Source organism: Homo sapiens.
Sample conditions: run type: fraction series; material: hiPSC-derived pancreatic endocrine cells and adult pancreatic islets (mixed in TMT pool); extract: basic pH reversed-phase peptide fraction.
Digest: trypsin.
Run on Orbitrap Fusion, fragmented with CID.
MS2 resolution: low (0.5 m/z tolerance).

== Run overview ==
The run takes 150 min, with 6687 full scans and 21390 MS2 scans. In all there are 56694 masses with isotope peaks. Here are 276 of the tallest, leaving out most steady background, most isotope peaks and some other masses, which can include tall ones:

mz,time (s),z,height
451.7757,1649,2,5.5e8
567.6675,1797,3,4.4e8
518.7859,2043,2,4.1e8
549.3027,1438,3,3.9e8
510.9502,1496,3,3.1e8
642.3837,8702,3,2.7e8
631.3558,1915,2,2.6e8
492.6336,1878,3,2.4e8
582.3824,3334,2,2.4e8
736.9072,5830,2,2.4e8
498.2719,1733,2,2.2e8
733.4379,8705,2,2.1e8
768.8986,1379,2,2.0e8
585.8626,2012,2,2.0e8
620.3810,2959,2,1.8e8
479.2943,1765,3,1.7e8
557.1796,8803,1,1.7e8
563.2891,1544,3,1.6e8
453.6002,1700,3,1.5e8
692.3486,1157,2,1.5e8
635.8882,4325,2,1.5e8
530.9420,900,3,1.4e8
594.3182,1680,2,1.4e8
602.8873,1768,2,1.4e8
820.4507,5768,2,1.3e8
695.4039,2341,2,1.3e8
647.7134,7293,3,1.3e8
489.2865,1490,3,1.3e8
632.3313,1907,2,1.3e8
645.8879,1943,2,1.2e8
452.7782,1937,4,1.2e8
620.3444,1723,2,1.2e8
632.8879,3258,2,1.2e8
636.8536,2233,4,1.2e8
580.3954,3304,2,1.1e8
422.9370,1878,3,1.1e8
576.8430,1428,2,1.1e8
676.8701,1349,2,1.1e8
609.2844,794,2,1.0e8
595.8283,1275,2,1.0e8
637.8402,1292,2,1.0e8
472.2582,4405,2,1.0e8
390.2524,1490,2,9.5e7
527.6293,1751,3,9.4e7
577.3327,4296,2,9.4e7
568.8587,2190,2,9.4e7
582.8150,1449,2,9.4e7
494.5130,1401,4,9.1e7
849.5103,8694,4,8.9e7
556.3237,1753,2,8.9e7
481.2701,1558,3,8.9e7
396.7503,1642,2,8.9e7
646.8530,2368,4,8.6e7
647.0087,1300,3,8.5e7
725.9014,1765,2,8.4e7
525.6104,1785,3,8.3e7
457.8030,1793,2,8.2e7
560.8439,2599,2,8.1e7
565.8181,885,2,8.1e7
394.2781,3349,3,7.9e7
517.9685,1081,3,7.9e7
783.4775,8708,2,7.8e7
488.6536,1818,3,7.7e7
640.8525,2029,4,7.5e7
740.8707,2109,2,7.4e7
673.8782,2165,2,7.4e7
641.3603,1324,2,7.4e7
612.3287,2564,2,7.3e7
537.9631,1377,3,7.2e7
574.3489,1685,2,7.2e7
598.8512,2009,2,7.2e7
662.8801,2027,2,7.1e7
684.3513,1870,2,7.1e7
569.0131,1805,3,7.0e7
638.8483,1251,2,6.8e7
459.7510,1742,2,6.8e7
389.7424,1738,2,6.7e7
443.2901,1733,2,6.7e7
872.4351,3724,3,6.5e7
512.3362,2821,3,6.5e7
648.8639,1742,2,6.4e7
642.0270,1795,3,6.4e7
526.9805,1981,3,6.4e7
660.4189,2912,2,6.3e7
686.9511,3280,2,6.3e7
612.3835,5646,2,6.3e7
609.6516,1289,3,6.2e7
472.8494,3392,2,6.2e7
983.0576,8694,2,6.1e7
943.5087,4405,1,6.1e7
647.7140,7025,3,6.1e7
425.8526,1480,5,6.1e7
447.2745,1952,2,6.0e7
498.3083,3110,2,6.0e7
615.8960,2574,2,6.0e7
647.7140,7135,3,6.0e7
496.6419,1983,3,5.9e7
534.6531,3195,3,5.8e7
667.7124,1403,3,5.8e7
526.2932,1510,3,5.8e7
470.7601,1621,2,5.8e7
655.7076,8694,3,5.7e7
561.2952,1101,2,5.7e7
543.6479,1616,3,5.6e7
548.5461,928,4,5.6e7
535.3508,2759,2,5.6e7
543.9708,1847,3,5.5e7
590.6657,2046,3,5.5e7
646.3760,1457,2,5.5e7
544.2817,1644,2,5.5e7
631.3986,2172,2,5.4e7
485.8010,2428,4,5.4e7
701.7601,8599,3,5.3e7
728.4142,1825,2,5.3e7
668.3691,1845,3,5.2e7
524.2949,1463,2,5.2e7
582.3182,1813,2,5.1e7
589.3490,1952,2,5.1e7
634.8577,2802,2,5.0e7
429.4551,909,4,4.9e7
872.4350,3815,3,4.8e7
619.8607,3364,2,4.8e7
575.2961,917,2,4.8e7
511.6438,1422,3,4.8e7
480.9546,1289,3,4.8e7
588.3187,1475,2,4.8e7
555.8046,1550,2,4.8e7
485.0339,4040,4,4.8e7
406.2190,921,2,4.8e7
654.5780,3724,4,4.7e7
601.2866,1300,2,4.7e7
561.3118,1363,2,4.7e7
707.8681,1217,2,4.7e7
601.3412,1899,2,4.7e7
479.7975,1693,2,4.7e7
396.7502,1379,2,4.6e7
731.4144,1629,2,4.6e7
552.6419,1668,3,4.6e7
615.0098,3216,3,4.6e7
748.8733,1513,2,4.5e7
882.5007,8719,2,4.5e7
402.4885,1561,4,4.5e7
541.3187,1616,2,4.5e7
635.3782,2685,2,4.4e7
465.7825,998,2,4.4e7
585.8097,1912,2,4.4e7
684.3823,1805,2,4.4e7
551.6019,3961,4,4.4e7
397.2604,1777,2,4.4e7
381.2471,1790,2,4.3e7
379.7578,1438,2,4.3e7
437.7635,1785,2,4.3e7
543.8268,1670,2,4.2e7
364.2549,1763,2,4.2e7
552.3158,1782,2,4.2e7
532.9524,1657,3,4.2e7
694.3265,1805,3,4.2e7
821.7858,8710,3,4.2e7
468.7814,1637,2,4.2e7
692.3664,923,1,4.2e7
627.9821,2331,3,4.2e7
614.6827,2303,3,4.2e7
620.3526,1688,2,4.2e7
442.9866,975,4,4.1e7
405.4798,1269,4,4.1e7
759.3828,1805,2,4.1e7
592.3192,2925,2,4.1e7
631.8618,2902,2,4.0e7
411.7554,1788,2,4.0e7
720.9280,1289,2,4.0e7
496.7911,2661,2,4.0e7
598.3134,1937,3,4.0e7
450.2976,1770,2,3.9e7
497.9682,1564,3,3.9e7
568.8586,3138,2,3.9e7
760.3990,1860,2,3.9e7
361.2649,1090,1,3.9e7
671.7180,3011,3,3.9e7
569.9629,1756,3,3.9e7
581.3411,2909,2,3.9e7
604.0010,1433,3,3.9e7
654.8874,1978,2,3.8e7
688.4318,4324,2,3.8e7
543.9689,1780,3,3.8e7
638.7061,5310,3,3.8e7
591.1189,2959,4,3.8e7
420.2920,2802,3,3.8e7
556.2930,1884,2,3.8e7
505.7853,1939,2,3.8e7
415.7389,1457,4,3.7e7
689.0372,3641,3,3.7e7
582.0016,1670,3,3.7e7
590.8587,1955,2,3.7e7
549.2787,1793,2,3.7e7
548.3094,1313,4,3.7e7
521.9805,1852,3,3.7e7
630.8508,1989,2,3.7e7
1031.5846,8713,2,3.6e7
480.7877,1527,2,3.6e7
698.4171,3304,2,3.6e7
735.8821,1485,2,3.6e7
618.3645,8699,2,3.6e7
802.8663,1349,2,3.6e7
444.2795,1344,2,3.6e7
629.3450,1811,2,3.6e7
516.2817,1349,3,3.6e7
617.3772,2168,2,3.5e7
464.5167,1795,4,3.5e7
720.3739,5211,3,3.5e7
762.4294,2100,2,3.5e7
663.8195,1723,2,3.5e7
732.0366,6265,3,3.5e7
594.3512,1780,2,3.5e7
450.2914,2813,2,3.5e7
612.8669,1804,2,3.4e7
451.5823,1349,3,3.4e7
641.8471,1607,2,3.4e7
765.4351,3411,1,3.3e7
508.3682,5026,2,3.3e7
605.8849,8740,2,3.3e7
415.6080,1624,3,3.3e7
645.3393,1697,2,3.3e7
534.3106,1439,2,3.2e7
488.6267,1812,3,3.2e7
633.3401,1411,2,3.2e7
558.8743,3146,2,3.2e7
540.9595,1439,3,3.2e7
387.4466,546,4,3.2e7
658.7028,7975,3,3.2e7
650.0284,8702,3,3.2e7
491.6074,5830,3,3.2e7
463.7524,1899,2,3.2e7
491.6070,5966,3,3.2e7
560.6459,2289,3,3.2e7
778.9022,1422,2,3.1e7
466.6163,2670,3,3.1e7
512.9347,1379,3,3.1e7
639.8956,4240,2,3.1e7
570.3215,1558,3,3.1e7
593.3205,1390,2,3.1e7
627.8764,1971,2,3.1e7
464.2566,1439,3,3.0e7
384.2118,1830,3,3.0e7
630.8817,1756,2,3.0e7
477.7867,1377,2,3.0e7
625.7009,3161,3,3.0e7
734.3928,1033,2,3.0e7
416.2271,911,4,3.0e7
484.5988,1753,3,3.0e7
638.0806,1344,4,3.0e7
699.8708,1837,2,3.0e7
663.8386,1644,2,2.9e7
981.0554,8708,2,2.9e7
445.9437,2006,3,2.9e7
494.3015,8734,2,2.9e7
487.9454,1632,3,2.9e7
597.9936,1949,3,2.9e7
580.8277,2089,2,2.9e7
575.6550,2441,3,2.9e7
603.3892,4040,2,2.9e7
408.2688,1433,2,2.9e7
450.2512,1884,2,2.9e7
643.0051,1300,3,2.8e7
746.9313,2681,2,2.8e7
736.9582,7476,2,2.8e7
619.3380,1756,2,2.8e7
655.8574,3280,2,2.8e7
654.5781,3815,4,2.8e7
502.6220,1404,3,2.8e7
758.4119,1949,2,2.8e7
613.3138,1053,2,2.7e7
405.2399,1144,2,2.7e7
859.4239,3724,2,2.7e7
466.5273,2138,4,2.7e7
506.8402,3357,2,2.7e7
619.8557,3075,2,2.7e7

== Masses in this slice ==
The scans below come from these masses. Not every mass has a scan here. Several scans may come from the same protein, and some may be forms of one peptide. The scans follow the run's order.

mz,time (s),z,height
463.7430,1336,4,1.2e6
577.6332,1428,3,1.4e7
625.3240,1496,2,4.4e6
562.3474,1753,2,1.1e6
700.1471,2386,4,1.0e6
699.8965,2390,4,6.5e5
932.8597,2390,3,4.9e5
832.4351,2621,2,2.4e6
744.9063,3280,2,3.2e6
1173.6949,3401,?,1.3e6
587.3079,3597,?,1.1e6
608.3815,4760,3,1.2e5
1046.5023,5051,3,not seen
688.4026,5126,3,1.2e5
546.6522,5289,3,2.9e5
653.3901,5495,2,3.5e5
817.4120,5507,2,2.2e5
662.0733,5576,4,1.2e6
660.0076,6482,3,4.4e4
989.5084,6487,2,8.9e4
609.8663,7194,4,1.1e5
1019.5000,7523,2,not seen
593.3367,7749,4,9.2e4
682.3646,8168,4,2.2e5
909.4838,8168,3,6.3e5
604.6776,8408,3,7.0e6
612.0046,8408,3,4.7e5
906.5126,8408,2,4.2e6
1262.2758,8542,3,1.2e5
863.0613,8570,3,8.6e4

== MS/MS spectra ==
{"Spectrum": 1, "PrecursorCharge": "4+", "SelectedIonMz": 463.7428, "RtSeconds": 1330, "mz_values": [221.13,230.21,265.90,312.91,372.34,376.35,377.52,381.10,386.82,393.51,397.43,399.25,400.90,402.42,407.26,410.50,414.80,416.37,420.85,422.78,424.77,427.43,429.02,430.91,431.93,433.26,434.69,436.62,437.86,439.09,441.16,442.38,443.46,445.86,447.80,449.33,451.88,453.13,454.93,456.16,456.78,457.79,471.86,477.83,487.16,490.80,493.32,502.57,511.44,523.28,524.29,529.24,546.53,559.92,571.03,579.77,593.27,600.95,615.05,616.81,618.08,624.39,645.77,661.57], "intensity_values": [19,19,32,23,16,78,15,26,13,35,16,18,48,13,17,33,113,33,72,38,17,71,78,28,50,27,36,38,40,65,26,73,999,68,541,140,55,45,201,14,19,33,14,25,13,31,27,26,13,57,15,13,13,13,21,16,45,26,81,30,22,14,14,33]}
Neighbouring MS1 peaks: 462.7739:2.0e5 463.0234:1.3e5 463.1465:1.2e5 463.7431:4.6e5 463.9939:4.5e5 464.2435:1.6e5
Interpretation: (+229.16)-SM(+15.99)ETHIM(+15.99)HTFK(+229.16) (confidence 98%)
Protein: Riboflavin kinase (RFK, Q969G6)
Assigned peaks: [(376.35, "y1"), (523.28, "y2"), (454.93, "y5++"), (593.27, "b3"), (615.05, "b8++"), (414.80, "y8-H2O+++"), (377.52, "y1 M+1"), (524.29, "y2 M+1")]

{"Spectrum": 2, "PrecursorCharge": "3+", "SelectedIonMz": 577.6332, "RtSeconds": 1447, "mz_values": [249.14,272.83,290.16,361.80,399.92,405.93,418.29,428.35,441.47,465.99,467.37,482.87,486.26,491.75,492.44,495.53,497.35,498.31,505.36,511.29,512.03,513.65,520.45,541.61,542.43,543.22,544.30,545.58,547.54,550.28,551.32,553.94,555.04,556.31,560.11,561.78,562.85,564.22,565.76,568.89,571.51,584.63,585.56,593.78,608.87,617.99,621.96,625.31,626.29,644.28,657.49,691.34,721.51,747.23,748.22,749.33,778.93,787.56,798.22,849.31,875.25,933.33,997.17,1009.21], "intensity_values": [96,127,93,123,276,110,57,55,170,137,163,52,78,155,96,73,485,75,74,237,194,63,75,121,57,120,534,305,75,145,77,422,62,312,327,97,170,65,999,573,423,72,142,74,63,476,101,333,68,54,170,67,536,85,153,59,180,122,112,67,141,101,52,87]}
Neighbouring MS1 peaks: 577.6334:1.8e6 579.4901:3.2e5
Interpretation: (+229.16)-SGPPGPPGGPGM(+15.99)PPGGR(+14.02) (confidence 30%)
Protein: Far upstream element-binding protein 2 (KHSRP, Q92945), if the peptide is right
Assigned peaks: [(497.35, "y5"), (249.14, "y5++"), (644.28, "y6"), (798.22, "y8"), (399.92, "y8++"), (428.35, "y9++"), (505.36, "y11++"), (553.94, "y12++"), (625.31, "b5"), (933.33, "b9"), (467.37, "b9++"), (544.30, "b11++"), (617.99, "b12++"), (550.28, "b4-H2O"), (608.87, "b12-H2O++"), (657.49, "b13-H2O++"), (571.51, "precursor-H2O+++"), (498.31, "y5 M+1")]

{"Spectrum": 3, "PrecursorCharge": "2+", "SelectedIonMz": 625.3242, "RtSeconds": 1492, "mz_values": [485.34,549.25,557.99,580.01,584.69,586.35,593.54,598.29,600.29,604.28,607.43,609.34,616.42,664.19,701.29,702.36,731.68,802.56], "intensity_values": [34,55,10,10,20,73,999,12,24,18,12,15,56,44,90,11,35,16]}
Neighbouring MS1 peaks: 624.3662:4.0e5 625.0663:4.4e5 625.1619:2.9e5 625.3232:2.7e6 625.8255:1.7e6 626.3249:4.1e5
Interpretation: (+229.16)-QLDDLNM(+15.99)R (confidence 90%)
Protein: Utrophin (UTRN, P46939)
Assigned peaks: [(549.25, "y4"), (664.19, "y5"), (586.35, "b3"), (701.29, "b4"), (616.42, "precursor-H2O++"), (702.36, "b4 M+1")]

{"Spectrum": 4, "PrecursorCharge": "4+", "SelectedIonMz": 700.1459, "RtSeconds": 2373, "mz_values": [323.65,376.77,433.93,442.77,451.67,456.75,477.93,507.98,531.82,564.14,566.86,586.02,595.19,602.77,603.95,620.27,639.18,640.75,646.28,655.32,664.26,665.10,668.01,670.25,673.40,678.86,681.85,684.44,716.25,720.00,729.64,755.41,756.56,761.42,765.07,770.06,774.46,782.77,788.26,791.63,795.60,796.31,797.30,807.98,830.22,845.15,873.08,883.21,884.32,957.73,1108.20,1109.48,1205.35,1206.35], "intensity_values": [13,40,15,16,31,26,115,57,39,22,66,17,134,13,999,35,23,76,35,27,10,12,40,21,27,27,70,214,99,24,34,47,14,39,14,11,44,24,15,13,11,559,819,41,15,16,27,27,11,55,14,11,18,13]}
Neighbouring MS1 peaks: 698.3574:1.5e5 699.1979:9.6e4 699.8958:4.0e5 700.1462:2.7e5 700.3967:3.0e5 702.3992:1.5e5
Interpretation: (+229.16)-K(+229.16)IGQQPQQPGAPPQQ(+0.98)DYTK(+229.16) (confidence 45%); or (+229.16)-K(+229.16)IGQQPQQPGAPPQQDYTK(+229.16) as its M+1 isotope (confidence 10%); or (+229.16)-K(+229.16)IGQQ(+0.98)PQQPGAPPQQDYTK(+229.16) (confidence 10%); or (+229.16)-K(+229.16)IGQ(+0.98)QPQQPGAPPQQDYTK(+229.16) (confidence 10%)
Protein: Far upstream element-binding protein 2 (KHSRP, Q92945), if the peptide is right
Assigned peaks (top candidate): [(640.75, "y3"), (603.95, "y8++"), (668.01, "y10++"), (716.25, "y11++"), (620.27, "b7++"), (761.42, "b10++"), (796.31, "b11++"), (595.19, "y8-H2O++")]

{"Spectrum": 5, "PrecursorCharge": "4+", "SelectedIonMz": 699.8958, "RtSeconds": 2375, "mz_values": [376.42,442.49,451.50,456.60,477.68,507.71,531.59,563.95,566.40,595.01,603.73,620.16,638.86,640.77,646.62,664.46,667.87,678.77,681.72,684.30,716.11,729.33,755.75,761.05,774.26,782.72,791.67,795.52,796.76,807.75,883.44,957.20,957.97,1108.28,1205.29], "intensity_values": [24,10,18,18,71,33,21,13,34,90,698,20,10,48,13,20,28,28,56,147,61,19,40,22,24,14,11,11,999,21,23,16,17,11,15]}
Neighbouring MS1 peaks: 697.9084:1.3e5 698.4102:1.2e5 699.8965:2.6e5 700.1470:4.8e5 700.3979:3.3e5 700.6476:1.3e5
Interpretation: (+229.16)-K(+229.16)IGQQPQQPGAPPQQDYTK(+229.16) (confidence 99%)
Protein: Far upstream element-binding protein 2 (KHSRP, Q92945)
Assigned peaks: [(376.42, "y1"), (477.68, "y2"), (640.77, "y3"), (755.75, "y4"), (603.73, "y8++"), (716.11, "y11++"), (507.71, "b5++"), (620.16, "b7++"), (684.30, "b8++"), (796.76, "b11++")]

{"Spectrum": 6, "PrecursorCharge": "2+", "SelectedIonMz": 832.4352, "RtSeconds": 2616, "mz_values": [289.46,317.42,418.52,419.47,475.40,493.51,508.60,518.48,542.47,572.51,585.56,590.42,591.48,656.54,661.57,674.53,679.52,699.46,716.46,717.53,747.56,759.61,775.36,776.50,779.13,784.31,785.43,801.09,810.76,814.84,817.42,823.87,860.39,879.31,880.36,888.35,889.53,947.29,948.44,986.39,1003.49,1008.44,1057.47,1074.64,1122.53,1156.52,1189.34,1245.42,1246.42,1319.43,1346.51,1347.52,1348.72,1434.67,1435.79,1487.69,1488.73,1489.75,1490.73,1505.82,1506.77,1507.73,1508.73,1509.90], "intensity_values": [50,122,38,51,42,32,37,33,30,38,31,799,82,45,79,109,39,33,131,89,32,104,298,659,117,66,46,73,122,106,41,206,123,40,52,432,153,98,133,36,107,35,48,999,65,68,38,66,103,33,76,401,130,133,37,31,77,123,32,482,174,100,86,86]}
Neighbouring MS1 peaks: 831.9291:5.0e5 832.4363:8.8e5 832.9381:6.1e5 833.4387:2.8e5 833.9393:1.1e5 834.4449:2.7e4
Interpretation: (+229.16)-STGDANLPGNYGLR (confidence 99%)
Protein: Bile salt-activated lipase (CEL, P19835)
Assigned peaks: [(679.52, "y6"), (776.50, "y7"), (1003.49, "y9"), (1074.64, "y10"), (1246.42, "y12"), (1347.52, "y13"), (674.53, "y13++"), (317.42, "b1"), (475.40, "b3"), (590.42, "b4"), (775.36, "b6"), (888.35, "b7"), (1156.52, "b10"), (1489.75, "b13"), (986.39, "y9-NH3"), (1057.47, "y10-NH3"), (747.56, "a6"), (860.39, "a7"), (591.48, "b4 M+1"), (1348.72, "y13 M+1"), (1490.73, "b13 M+1")]

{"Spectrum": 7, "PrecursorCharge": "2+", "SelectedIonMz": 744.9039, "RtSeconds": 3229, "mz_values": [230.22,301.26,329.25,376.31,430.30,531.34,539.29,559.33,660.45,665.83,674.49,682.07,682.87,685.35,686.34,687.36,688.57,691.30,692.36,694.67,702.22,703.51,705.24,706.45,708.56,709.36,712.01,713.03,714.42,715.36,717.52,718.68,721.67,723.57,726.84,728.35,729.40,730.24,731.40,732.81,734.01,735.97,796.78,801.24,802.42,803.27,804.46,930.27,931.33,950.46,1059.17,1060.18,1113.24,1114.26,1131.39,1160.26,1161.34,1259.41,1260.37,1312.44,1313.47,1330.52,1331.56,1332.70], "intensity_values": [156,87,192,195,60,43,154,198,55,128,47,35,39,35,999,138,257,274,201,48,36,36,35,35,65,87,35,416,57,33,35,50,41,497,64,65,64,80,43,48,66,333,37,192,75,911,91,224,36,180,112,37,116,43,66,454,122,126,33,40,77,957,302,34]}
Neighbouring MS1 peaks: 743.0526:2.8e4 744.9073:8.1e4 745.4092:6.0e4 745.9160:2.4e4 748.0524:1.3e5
Interpretation: (+229.16)-VTEEDFYK(+229.16) (confidence 99%)
Protein: Bile salt-activated lipase (CEL, P19835)
Assigned peaks: [(376.31, "y1"), (539.29, "y2"), (686.34, "y3"), (801.24, "y4"), (930.27, "y5"), (1059.17, "y6"), (1160.26, "y7"), (329.25, "b1"), (430.30, "b2"), (559.33, "b3"), (803.27, "b5"), (950.46, "b6"), (1113.24, "b7"), (301.26, "a1"), (531.34, "a3"), (735.97, "precursor-H2O++"), (687.36, "y3 M+1"), (802.42, "y4 M+1"), (804.46, "b5 M+1"), (931.33, "y5 M+1"), (1060.18, "y6 M+1"), (1114.26, "b7 M+1"), (1161.34, "y7 M+1")]

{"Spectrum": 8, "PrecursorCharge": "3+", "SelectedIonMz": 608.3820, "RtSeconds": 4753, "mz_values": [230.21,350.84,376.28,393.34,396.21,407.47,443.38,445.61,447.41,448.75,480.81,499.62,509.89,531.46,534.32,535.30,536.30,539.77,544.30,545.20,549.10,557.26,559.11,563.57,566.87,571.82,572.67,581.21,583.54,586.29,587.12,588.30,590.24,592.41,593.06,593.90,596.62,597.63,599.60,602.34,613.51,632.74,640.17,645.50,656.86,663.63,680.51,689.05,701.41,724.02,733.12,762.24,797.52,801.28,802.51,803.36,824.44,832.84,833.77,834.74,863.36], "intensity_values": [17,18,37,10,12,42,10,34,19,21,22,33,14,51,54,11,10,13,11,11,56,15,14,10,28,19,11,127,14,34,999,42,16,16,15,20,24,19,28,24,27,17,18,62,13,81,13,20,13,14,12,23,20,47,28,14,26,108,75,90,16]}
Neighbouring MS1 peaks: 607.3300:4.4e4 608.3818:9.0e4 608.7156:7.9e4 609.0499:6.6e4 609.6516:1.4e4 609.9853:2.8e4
Interpretation: (+229.16)-K(+229.16)LLM(+15.99)TVESAK(+229.16) (confidence 99%)
Protein: Actin-histidine N-methyltransferase (SETD3, Q86TU7)
Assigned peaks: [(376.28, "y1"), (534.32, "y3"), (663.63, "y4"), (587.12, "b1"), (407.47, "b3++"), (480.81, "b4++"), (531.46, "b5++"), (581.21, "b6++"), (689.05, "b8++"), (535.30, "y3 M+1"), (588.30, "b1 M+1")]

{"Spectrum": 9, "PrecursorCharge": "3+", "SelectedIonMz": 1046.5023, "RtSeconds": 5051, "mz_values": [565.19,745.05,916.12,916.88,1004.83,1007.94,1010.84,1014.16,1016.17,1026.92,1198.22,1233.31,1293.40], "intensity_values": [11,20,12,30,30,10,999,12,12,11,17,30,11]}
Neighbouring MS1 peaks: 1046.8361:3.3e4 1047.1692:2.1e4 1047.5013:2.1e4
Interpretation: no reliable match

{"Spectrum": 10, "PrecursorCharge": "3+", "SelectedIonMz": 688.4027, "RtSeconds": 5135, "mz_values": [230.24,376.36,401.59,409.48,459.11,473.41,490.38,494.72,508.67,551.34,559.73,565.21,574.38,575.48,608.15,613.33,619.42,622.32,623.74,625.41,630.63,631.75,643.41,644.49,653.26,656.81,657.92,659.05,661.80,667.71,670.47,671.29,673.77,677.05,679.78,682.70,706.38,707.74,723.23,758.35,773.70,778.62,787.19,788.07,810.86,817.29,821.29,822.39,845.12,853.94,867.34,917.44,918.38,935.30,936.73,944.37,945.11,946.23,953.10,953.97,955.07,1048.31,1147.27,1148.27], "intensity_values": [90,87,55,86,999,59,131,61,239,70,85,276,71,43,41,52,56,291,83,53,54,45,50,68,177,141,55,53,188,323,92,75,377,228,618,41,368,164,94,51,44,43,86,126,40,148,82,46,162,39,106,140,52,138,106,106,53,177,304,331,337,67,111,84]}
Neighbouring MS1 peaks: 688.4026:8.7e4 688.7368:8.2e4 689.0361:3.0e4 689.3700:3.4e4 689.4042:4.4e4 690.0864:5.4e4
Interpretation: (+229.16)-TLK(+229.16)DVLNDSENK(+229.16) (confidence 99%)
Protein: Utrophin (UTRN, P46939)
Assigned peaks: [(376.36, "y1"), (490.38, "y2"), (619.42, "y3"), (706.38, "y4"), (821.29, "y5"), (935.30, "y6"), (1048.31, "y7"), (574.38, "y8++"), (867.34, "y11++"), (508.67, "b5++"), (622.32, "b7++"), (679.78, "b8++"), (723.23, "b9++"), (787.19, "b10++"), (670.47, "b8-H2O++"), (459.11, "b4++ or y6-H2O++"), (565.21, "b6++ or y8-H2O++"), (822.39, "y5 M+1")]

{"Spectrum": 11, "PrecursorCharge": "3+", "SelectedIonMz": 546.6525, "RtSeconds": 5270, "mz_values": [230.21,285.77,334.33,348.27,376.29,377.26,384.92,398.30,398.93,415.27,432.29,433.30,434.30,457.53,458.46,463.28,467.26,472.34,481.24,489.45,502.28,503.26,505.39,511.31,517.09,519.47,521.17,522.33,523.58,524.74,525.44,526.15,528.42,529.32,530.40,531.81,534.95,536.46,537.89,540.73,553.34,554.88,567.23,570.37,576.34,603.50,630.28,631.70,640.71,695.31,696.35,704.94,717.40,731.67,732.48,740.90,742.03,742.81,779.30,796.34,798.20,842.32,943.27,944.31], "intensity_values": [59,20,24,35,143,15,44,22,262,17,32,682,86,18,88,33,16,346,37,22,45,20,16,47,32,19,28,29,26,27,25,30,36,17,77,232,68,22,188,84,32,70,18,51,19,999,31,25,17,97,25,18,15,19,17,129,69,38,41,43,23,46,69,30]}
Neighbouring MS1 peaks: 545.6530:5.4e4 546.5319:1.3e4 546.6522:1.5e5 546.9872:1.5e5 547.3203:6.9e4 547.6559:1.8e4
Interpretation: (+229.16)-RALPEFFN(+0.98)GK(+229.16) (confidence 98%)
Protein: SWI/SNF complex subunit SMARCC1 (SMARCC1, Q92922) (or a close relative)
Assigned peaks: [(376.29, "y1"), (433.30, "y2"), (695.31, "y4"), (842.32, "y5"), (534.95, "y7++"), (570.37, "b3"), (796.34, "b5"), (398.93, "b5++"), (472.34, "b6++"), (603.50, "b8++"), (540.73, "precursor-H2O+++"), (377.26, "y1 M+1"), (434.30, "y2 M+1"), (696.35, "y4 M+1")]

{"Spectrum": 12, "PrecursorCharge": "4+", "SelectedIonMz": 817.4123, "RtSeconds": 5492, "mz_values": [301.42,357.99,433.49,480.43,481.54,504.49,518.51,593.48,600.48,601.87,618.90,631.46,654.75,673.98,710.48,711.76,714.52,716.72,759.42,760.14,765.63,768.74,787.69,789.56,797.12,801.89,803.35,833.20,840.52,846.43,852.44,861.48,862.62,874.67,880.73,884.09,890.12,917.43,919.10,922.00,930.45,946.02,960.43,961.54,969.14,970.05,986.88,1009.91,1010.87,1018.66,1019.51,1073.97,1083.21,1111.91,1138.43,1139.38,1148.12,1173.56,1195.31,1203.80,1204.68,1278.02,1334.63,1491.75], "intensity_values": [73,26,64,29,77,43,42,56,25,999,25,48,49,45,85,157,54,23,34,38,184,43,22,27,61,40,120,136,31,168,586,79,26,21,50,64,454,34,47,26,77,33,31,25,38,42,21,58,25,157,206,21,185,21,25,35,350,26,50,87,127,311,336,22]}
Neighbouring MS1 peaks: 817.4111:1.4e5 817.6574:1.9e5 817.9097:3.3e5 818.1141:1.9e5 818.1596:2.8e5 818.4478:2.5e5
Interpretation: (+229.16)-GGPPGQFHDNAN(+0.98)GGQNGTVQEIM(+15.99)IPAGK(+229.16) (confidence 75%); or (+229.16)-GGPPGQFHDN(+0.98)ANGGQNGTVQEIM(+15.99)IPAGK(+229.16) (confidence 20%)
Localization is not certain.
Protein: Far upstream element-binding protein 2 (KHSRP, Q92945)
Assigned peaks (top candidate): [(433.49, "y2"), (601.87, "y4"), (301.42, "y4++"), (714.52, "y5"), (357.99, "y5++"), (716.72, "y11++"), (618.90, "b10++"), (711.76, "b12++"), (833.20, "b15++"), (890.12, "b16++"), (969.14, "b18++"), (1018.66, "b19++"), (1203.80, "b22++")]

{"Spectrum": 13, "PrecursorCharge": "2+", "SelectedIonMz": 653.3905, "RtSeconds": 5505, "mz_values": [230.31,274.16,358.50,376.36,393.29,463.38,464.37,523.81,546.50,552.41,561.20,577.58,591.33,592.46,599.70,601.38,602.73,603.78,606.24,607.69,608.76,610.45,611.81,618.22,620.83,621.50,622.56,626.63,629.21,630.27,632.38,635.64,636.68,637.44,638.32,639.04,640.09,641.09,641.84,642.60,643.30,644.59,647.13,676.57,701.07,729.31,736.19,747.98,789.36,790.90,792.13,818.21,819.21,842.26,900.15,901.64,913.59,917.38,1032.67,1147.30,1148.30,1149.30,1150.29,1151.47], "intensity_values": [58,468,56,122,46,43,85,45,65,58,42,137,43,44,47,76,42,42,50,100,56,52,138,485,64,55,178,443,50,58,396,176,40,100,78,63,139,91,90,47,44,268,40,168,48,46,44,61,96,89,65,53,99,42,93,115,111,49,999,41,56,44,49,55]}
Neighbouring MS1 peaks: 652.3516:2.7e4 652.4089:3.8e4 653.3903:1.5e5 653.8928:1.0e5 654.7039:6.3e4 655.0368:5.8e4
Interpretation: (+229.16)-YALVLQDVR (confidence 99%)
Protein: VPS10 domain-containing receptor SorCS2 (SORCS2, Q96PQ0)
Assigned peaks: [(274.16, "y2"), (913.59, "y8"), (393.29, "b1"), (464.37, "b2"), (577.58, "b3"), (676.57, "b4"), (789.36, "b5"), (1032.67, "b7"), (644.59, "precursor-H2O++")]

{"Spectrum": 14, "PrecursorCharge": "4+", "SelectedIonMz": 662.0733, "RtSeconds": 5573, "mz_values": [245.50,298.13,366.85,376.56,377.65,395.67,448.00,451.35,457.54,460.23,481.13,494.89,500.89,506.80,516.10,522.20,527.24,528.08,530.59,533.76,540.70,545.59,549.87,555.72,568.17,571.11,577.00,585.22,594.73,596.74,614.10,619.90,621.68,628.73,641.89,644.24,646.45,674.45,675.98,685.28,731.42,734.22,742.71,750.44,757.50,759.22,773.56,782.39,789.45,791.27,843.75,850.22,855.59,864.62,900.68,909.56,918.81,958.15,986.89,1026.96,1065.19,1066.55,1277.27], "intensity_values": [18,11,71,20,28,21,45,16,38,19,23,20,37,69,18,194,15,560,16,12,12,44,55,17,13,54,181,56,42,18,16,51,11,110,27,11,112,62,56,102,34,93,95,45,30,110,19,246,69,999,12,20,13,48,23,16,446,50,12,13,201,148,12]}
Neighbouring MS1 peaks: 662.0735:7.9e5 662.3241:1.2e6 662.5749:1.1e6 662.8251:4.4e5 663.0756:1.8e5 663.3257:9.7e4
Interpretation: (+229.16)-FPAEDEFPDLSAHNN(+0.98)HM(+15.99)AK(+229.16) (confidence 45%); or (+229.16)-FPAEDEFPDLSAHN(+0.98)NHM(+15.99)AK(+229.16) (confidence 45%)
Localization is not certain.
Protein: Creatine kinase B-type (CKB, P12277)
Assigned peaks (top candidate): [(731.42, "y4"), (628.73, "y9++"), (685.28, "y10++"), (742.71, "y11++"), (791.27, "y12++"), (528.08, "y12+++"), (864.62, "y13++"), (577.00, "y13+++"), (545.59, "b3"), (674.45, "b4"), (789.45, "b5"), (918.81, "b6"), (958.15, "b15++"), (675.98, "y10-H2O++"), (646.45, "a4")]

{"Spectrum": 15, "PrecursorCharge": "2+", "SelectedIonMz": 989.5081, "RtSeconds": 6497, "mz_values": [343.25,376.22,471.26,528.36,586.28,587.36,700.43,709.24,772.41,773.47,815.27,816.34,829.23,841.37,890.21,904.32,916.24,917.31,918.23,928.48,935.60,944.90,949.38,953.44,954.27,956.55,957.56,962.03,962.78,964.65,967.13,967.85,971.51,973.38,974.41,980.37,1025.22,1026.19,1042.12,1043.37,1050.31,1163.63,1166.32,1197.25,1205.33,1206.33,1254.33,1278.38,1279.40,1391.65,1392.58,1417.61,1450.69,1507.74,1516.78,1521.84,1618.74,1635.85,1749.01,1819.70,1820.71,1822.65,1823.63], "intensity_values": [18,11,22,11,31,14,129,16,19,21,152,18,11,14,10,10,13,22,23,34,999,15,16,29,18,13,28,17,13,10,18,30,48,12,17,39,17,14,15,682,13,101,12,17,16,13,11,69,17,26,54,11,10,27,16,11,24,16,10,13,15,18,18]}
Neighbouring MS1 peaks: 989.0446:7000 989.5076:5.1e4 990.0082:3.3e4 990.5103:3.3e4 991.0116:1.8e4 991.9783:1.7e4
Interpretation: (+229.16)-LQGGDDLDPNYVLSSR (confidence 99%)
Protein: Creatine kinase B-type (CKB, P12277)
Assigned peaks: [(935.60, "y8"), (1163.63, "y10"), (1278.38, "y11"), (1507.74, "y14"), (471.26, "b2"), (700.43, "b5"), (815.27, "b6"), (928.48, "b7"), (1043.37, "b8"), (917.31, "y8-H2O"), (1618.74, "y15-NH3"), (980.37, "precursor-H2O++"), (816.34, "b6 M+1"), (1279.40, "y11 M+1")]

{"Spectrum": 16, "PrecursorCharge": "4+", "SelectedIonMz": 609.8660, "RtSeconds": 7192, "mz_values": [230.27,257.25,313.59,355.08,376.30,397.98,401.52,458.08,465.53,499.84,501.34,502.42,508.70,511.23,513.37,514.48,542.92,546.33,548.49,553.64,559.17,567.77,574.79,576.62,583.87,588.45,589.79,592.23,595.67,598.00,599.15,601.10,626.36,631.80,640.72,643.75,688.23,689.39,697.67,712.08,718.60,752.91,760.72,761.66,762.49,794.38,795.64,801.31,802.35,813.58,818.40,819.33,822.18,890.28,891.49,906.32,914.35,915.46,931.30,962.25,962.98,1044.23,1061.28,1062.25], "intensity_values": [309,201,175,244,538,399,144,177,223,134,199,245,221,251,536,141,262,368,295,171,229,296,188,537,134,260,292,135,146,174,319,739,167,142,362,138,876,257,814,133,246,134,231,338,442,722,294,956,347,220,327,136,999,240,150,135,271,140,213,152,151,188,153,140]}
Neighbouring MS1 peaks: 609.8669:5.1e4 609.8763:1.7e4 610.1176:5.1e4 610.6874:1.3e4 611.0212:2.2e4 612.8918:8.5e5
Interpretation: (+229.16)-TLDEILENQK(+229.16)PALHK(+229.16) (confidence 99%)
Protein: Utrophin (UTRN, P46939)
Assigned peaks: [(376.30, "y1"), (257.25, "y2++"), (626.36, "y3"), (794.38, "y5"), (640.72, "y7++"), (697.67, "y8++"), (465.53, "y8+++"), (761.66, "y9++"), (818.40, "y10++"), (546.33, "y10+++"), (583.87, "y11+++"), (559.17, "b3"), (688.23, "b4"), (801.31, "b5"), (914.35, "b6"), (822.18, "b10++"), (906.32, "b12++"), (962.98, "b13++"), (513.37, "y2 or b7-H2O++"), (689.39, "b4 M+1"), (802.35, "b5 M+1"), (915.46, "b6 M+1")]

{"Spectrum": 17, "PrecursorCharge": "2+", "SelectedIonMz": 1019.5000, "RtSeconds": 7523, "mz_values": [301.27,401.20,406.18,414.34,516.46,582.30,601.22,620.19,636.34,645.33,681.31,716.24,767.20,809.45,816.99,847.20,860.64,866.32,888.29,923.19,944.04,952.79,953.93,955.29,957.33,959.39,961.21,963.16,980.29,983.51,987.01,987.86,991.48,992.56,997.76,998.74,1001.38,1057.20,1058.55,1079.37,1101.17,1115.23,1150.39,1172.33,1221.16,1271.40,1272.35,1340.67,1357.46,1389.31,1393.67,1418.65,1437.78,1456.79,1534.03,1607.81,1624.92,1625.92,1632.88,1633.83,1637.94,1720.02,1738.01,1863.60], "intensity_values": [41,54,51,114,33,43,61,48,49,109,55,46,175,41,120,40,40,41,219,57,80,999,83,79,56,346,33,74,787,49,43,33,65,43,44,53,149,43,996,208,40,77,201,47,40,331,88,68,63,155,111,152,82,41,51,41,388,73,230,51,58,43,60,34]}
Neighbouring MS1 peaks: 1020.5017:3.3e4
Interpretation: (+229.16)-GTGGVDTAAVGGVFDVSNAD (confidence 99%)
Protein: Creatine kinase B-type (CKB, P12277)
Assigned peaks: [(406.18, "y4"), (620.19, "y6"), (767.20, "y7"), (866.32, "y8"), (923.19, "y9"), (980.29, "y10"), (1079.37, "y11"), (1150.39, "y12"), (1437.78, "y15"), (601.22, "b5"), (716.24, "b6"), (888.29, "b8"), (959.39, "b9"), (1058.55, "b10"), (1172.33, "b12"), (1271.40, "b13"), (1418.65, "b14"), (1632.88, "b16"), (963.16, "y10-NH3"), (1272.35, "b13 M+1"), (1633.83, "b16 M+1")]

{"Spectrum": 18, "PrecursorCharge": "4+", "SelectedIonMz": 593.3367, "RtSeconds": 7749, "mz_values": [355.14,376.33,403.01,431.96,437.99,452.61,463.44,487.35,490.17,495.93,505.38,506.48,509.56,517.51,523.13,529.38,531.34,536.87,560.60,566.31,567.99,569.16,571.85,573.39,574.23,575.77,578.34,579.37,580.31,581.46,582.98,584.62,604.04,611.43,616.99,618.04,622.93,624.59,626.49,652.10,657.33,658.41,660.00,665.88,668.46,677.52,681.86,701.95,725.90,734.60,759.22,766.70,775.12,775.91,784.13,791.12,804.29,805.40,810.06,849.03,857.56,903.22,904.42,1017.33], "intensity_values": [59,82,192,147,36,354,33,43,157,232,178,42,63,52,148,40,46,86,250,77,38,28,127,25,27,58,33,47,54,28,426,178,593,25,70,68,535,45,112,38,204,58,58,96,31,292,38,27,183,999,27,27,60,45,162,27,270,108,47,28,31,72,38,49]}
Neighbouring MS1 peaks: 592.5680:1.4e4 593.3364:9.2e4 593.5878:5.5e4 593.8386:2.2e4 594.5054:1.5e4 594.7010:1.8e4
Interpretation: (+229.16)-ALDQFVNFSEQK(+229.16)EK(+229.16) (confidence 99%)
Protein: Structural maintenance of chromosomes protein 3 (SMC3, Q9UQE7)
Assigned peaks: [(376.33, "y1"), (505.38, "y2"), (431.96, "y3++"), (495.93, "y4++"), (560.60, "y5++"), (604.04, "y6++"), (677.52, "y7++"), (734.60, "y8++"), (490.17, "y8+++"), (784.13, "y9++"), (523.13, "y9+++"), (857.56, "y10++"), (529.38, "b3"), (657.33, "b4"), (804.29, "b5"), (582.98, "b8++"), (626.49, "b9++"), (487.35, "y2-H2O"), (506.48, "y2 M+1"), (658.41, "b4 M+1"), (805.40, "b5 M+1")]

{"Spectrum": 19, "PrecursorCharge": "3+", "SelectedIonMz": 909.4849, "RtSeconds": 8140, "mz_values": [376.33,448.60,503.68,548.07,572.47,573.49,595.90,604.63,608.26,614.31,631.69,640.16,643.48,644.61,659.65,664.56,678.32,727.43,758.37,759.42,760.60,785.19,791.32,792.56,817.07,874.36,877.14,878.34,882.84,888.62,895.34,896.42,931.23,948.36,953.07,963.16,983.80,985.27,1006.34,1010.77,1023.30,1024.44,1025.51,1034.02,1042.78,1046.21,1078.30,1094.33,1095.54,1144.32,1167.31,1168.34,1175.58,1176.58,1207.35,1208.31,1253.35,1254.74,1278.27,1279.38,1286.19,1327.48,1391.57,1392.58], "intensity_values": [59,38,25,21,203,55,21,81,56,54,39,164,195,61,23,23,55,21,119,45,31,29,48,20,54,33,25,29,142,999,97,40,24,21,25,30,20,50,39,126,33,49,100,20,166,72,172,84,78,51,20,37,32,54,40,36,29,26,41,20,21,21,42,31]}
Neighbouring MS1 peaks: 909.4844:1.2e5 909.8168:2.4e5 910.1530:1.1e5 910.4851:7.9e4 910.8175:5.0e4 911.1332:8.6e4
Interpretation: (+229.16)-M(+15.99)WDLSSNQAIQIAQHDAPVK(+229.16) (confidence 99%)
Protein: mRNA export factor RAE1 (RAE1, P78406)
Assigned peaks: [(376.33, "y1"), (572.47, "y3"), (643.48, "y4"), (758.37, "y5"), (895.34, "y6"), (1094.33, "y8"), (1025.51, "y17++"), (678.32, "b3"), (791.32, "b4"), (878.34, "b5"), (1391.57, "b10"), (817.07, "b12++"), (1042.78, "b16++"), (1078.30, "b17++"), (604.63, "y9++ or b8++"), (640.16, "y16-H2O+++ or b9++"), (573.49, "y3 M+1"), (644.61, "y4 M+1"), (759.42, "y5 M+1"), (896.42, "y6 M+1"), (1392.58, "b10 M+1")]

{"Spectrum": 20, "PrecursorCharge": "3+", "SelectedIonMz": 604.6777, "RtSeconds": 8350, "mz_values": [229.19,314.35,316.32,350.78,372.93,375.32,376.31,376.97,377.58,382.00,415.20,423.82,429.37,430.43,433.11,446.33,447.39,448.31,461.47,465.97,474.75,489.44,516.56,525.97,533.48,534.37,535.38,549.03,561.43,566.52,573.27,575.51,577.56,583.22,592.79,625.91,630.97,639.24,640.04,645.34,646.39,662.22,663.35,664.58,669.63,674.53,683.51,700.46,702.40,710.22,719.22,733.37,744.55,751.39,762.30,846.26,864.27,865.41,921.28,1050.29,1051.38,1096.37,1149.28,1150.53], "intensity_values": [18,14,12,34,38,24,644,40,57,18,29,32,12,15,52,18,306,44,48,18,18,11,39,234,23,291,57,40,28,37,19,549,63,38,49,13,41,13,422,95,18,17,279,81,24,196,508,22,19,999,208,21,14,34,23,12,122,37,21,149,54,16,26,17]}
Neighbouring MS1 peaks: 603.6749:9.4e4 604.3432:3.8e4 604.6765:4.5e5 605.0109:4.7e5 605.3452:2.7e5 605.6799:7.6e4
Interpretation: (+229.16)-SLFSSIGEVESAK(+229.16) (confidence 99%)
Protein: ELAV-like protein 1 (ELAVL1, Q15717)
Assigned peaks: [(376.31, "y1"), (447.39, "y2"), (534.37, "y3"), (663.35, "y4"), (762.30, "y5"), (577.56, "b3"), (751.39, "b5"), (864.27, "b6"), (461.47, "b7++"), (525.97, "b8++"), (575.51, "b9++"), (640.04, "b10++"), (683.51, "b11++"), (719.22, "b12++"), (645.34, "y4-H2O"), (733.37, "b5-H2O"), (423.82, "b6-H2O++"), (630.97, "b10-H2O++"), (674.53, "b11-H2O++"), (710.22, "b12-H2O++"), (448.31, "y2 M+1"), (535.38, "y3 M+1"), (646.39, "y4-H2O M+1"), (865.41, "b6 M+1")]

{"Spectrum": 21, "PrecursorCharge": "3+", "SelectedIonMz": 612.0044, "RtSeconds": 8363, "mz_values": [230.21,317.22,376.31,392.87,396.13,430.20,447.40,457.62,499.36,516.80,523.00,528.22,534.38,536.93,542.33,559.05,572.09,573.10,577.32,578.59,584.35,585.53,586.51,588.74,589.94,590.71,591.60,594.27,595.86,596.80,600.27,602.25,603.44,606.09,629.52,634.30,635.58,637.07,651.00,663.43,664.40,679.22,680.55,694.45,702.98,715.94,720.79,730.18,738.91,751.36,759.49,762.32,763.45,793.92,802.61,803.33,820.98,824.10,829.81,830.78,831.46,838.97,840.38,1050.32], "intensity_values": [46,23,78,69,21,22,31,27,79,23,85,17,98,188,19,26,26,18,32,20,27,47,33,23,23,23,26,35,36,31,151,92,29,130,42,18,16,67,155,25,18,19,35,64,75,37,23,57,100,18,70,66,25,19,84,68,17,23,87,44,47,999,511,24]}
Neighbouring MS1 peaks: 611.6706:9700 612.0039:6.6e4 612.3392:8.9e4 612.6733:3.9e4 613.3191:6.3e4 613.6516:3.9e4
Compared with scan 20, this peptide measures about 21.98 Da heavier. The peaks in common include scan 20's y1, y2, y3 and y4. Shifted by that mass, divided by the ion's charge: that scan's b8++ to 536.93, b10++ to 651.00.
Interpretation: (+229.16)-SLFSSIGEVESAK(+229.16) and a sodium ion in place of a proton (+21.982 Da), position not fixed by the fragments (confidence 90%)
Protein: ELAV-like protein 1 (ELAVL1, Q15717)
Assigned peaks: [(376.31, "y1"), (447.40, "y2"), (534.38, "y3"), (663.43, "y4"), (629.52, "y10++"), (702.98, "y11++"), (759.49, "y12++"), (317.22, "b1"), (536.93, "b8++"), (651.00, "b10++"), (606.09, "precursor-H2O+++")]

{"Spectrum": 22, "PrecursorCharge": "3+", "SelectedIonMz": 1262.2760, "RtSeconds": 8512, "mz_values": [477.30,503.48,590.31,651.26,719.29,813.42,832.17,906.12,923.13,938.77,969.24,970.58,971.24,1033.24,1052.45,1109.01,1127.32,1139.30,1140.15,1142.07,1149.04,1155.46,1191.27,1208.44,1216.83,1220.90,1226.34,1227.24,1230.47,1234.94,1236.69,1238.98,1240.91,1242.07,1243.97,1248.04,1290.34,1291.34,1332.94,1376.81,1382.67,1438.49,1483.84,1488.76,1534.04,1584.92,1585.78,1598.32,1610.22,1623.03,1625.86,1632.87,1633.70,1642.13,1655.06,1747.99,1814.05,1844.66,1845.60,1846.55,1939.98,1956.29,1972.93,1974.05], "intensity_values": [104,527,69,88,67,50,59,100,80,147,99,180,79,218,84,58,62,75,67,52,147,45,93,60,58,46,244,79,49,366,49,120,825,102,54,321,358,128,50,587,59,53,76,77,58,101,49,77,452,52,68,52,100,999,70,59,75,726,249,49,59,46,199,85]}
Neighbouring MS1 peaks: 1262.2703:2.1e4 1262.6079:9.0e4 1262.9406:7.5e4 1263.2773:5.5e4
Interpretation: (+229.16)-TGDPNM(+15.99)GDSAVPTHWEPYTTENSGYLEITK(+229.16) (confidence 99%)
Protein: Bile salt-activated lipase (CEL, P19835)
Assigned peaks: [(477.30, "y2"), (590.31, "y3"), (719.29, "y4"), (1052.45, "y7"), (1139.30, "y8"), (1382.67, "y10"), (1844.66, "y14"), (1149.04, "y17++"), (1248.04, "y19++"), (1332.94, "y21++"), (1376.81, "y22++"), (1642.13, "y27++"), (1033.24, "b8"), (1191.27, "b10"), (1290.34, "b11"), (813.42, "b14++"), (906.12, "b15++"), (970.58, "b16++"), (1598.32, "b27++"), (1238.98, "y19-H2O++"), (1584.92, "y12 or y26-NH3++"), (1140.15, "y8 M+1"), (1291.34, "b11 M+1"), (1845.60, "y14 M+1")]

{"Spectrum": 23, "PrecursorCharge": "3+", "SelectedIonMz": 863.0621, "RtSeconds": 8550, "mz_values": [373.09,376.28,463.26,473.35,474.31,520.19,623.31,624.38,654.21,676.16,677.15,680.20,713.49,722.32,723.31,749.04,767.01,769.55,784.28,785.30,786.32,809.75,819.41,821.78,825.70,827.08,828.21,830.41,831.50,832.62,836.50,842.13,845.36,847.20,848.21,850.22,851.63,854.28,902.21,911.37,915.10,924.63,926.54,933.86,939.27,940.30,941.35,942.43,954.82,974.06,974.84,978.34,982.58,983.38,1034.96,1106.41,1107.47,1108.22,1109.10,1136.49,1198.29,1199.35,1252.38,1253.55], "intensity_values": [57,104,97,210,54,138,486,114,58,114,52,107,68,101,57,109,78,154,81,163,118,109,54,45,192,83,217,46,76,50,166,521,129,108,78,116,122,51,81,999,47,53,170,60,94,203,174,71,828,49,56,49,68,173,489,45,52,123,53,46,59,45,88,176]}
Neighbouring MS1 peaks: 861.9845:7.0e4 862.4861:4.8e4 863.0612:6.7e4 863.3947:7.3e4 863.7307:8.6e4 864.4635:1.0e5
Interpretation: (+42.01)-ASGDFC(+57.02)SPGEGM(+15.99)EILQQVC(+57.02)SK(+229.16) (confidence 99%)
Protein: HAUS augmin-like complex subunit 4 (HAUS4, Q9H6D7)
Assigned peaks: [(376.28, "y1"), (463.26, "y2"), (623.31, "y3"), (722.32, "y4"), (850.22, "y5"), (978.34, "y6"), (769.55, "y11++"), (911.37, "y14++"), (954.82, "y15++"), (1034.96, "y16++"), (1108.22, "y17++"), (373.09, "b4"), (520.19, "b5"), (680.20, "b6"), (1107.47, "b11"), (749.04, "b14++"), (983.38, "b18++"), (1106.41, "b20++"), (974.06, "b18-H2O++"), (624.38, "y3 M+1"), (723.31, "y4 M+1")]

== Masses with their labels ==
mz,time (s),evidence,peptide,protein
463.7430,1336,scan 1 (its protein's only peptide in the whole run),(+229.16)-SM(+15.99)ETHIM(+15.99)HTFK(+229.16),RFK (rests on one peptide)
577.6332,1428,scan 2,(+229.16)-SGPPGPPGGPGM(+15.99)PPGGR(+14.02) (only a guess),"KHSRP, if the peptide is right"
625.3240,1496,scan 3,(+229.16)-QLDDLNM(+15.99)R,UTRN
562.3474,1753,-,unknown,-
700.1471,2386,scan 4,(+229.16)-K(+229.16)IGQQPQQPGAPPQQ(+0.98)DYTK(+229.16) (only a guess),"KHSRP, if the peptide is right"
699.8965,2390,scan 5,(+229.16)-K(+229.16)IGQQPQQPGAPPQQDYTK(+229.16),KHSRP
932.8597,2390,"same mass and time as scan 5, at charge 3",(+229.16)-K(+229.16)IGQQPQQPGAPPQQDYTK(+229.16),KHSRP
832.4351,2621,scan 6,(+229.16)-STGDANLPGNYGLR,CEL
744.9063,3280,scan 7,(+229.16)-VTEEDFYK(+229.16),CEL
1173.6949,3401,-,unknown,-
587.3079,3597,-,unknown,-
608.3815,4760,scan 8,(+229.16)-K(+229.16)LLM(+15.99)TVESAK(+229.16),SETD3
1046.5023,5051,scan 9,unknown,-
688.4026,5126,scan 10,(+229.16)-TLK(+229.16)DVLNDSENK(+229.16),UTRN
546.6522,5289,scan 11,(+229.16)-RALPEFFN(+0.98)GK(+229.16),SMARCC1 (or a close relative)
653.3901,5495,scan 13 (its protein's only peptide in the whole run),(+229.16)-YALVLQDVR,SORCS2 (rests on one peptide)
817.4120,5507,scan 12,(+229.16)-GGPPGQFHDNAN(+0.98)GGQNGTVQEIM(+15.99)IPAGK(+229.16) (site uncertain),KHSRP
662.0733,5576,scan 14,(+229.16)-FPAEDEFPDLSAHNN(+0.98)HM(+15.99)AK(+229.16) (site uncertain),CKB
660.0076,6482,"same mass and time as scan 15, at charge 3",(+229.16)-LQGGDDLDPNYVLSSR,CKB
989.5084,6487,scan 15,(+229.16)-LQGGDDLDPNYVLSSR,CKB
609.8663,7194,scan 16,(+229.16)-TLDEILENQK(+229.16)PALHK(+229.16),UTRN
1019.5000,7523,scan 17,(+229.16)-GTGGVDTAAVGGVFDVSNAD,CKB
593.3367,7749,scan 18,(+229.16)-ALDQFVNFSEQK(+229.16)EK(+229.16),SMC3
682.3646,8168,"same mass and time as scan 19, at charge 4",(+229.16)-M(+15.99)WDLSSNQAIQIAQHDAPVK(+229.16),RAE1
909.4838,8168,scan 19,(+229.16)-M(+15.99)WDLSSNQAIQIAQHDAPVK(+229.16),RAE1
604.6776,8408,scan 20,(+229.16)-SLFSSIGEVESAK(+229.16),ELAVL1
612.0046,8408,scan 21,(+229.16)-SLFSSIGEVESAK(+229.16) with a sodium ion in place of a proton (+21.982 Da) (unlocalised),ELAVL1
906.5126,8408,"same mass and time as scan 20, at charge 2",(+229.16)-SLFSSIGEVESAK(+229.16),ELAVL1
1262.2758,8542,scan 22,(+229.16)-TGDPNM(+15.99)GDSAVPTHWEPYTTENSGYLEITK(+229.16),CEL
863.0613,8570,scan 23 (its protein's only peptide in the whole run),(+42.01)-ASGDFC(+57.02)SPGEGM(+15.99)EILQQVC(+57.02)SK(+229.16),HAUS4 (rests on one peptide)

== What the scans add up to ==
- Scans 3, 10 and 16: 3 peptides of Utrophin (UTRN, P46939). These scans cover residues 918-929, 952-966 and 2773-2780 of its 3433 residues.
- Scans 5 and 12: 2 peptides of Far upstream element-binding protein 2 (KHSRP, Q92945). These scans cover residues 217-244 and 628-646 of its 711 residues. Scans 2 and 4 may belong here too.
- Scans 6, 7 and 22: 3 peptides of Bile salt-activated lipase (CEL, P19835). These scans cover residues 172-185, 359-366 and 494-523 of its 753 residues.
- Scans 14, 15 and 17: 3 peptides of Creatine kinase B-type (CKB, P12277). These scans cover residues 14-32, 115-130 and 321-340 of its 381 residues.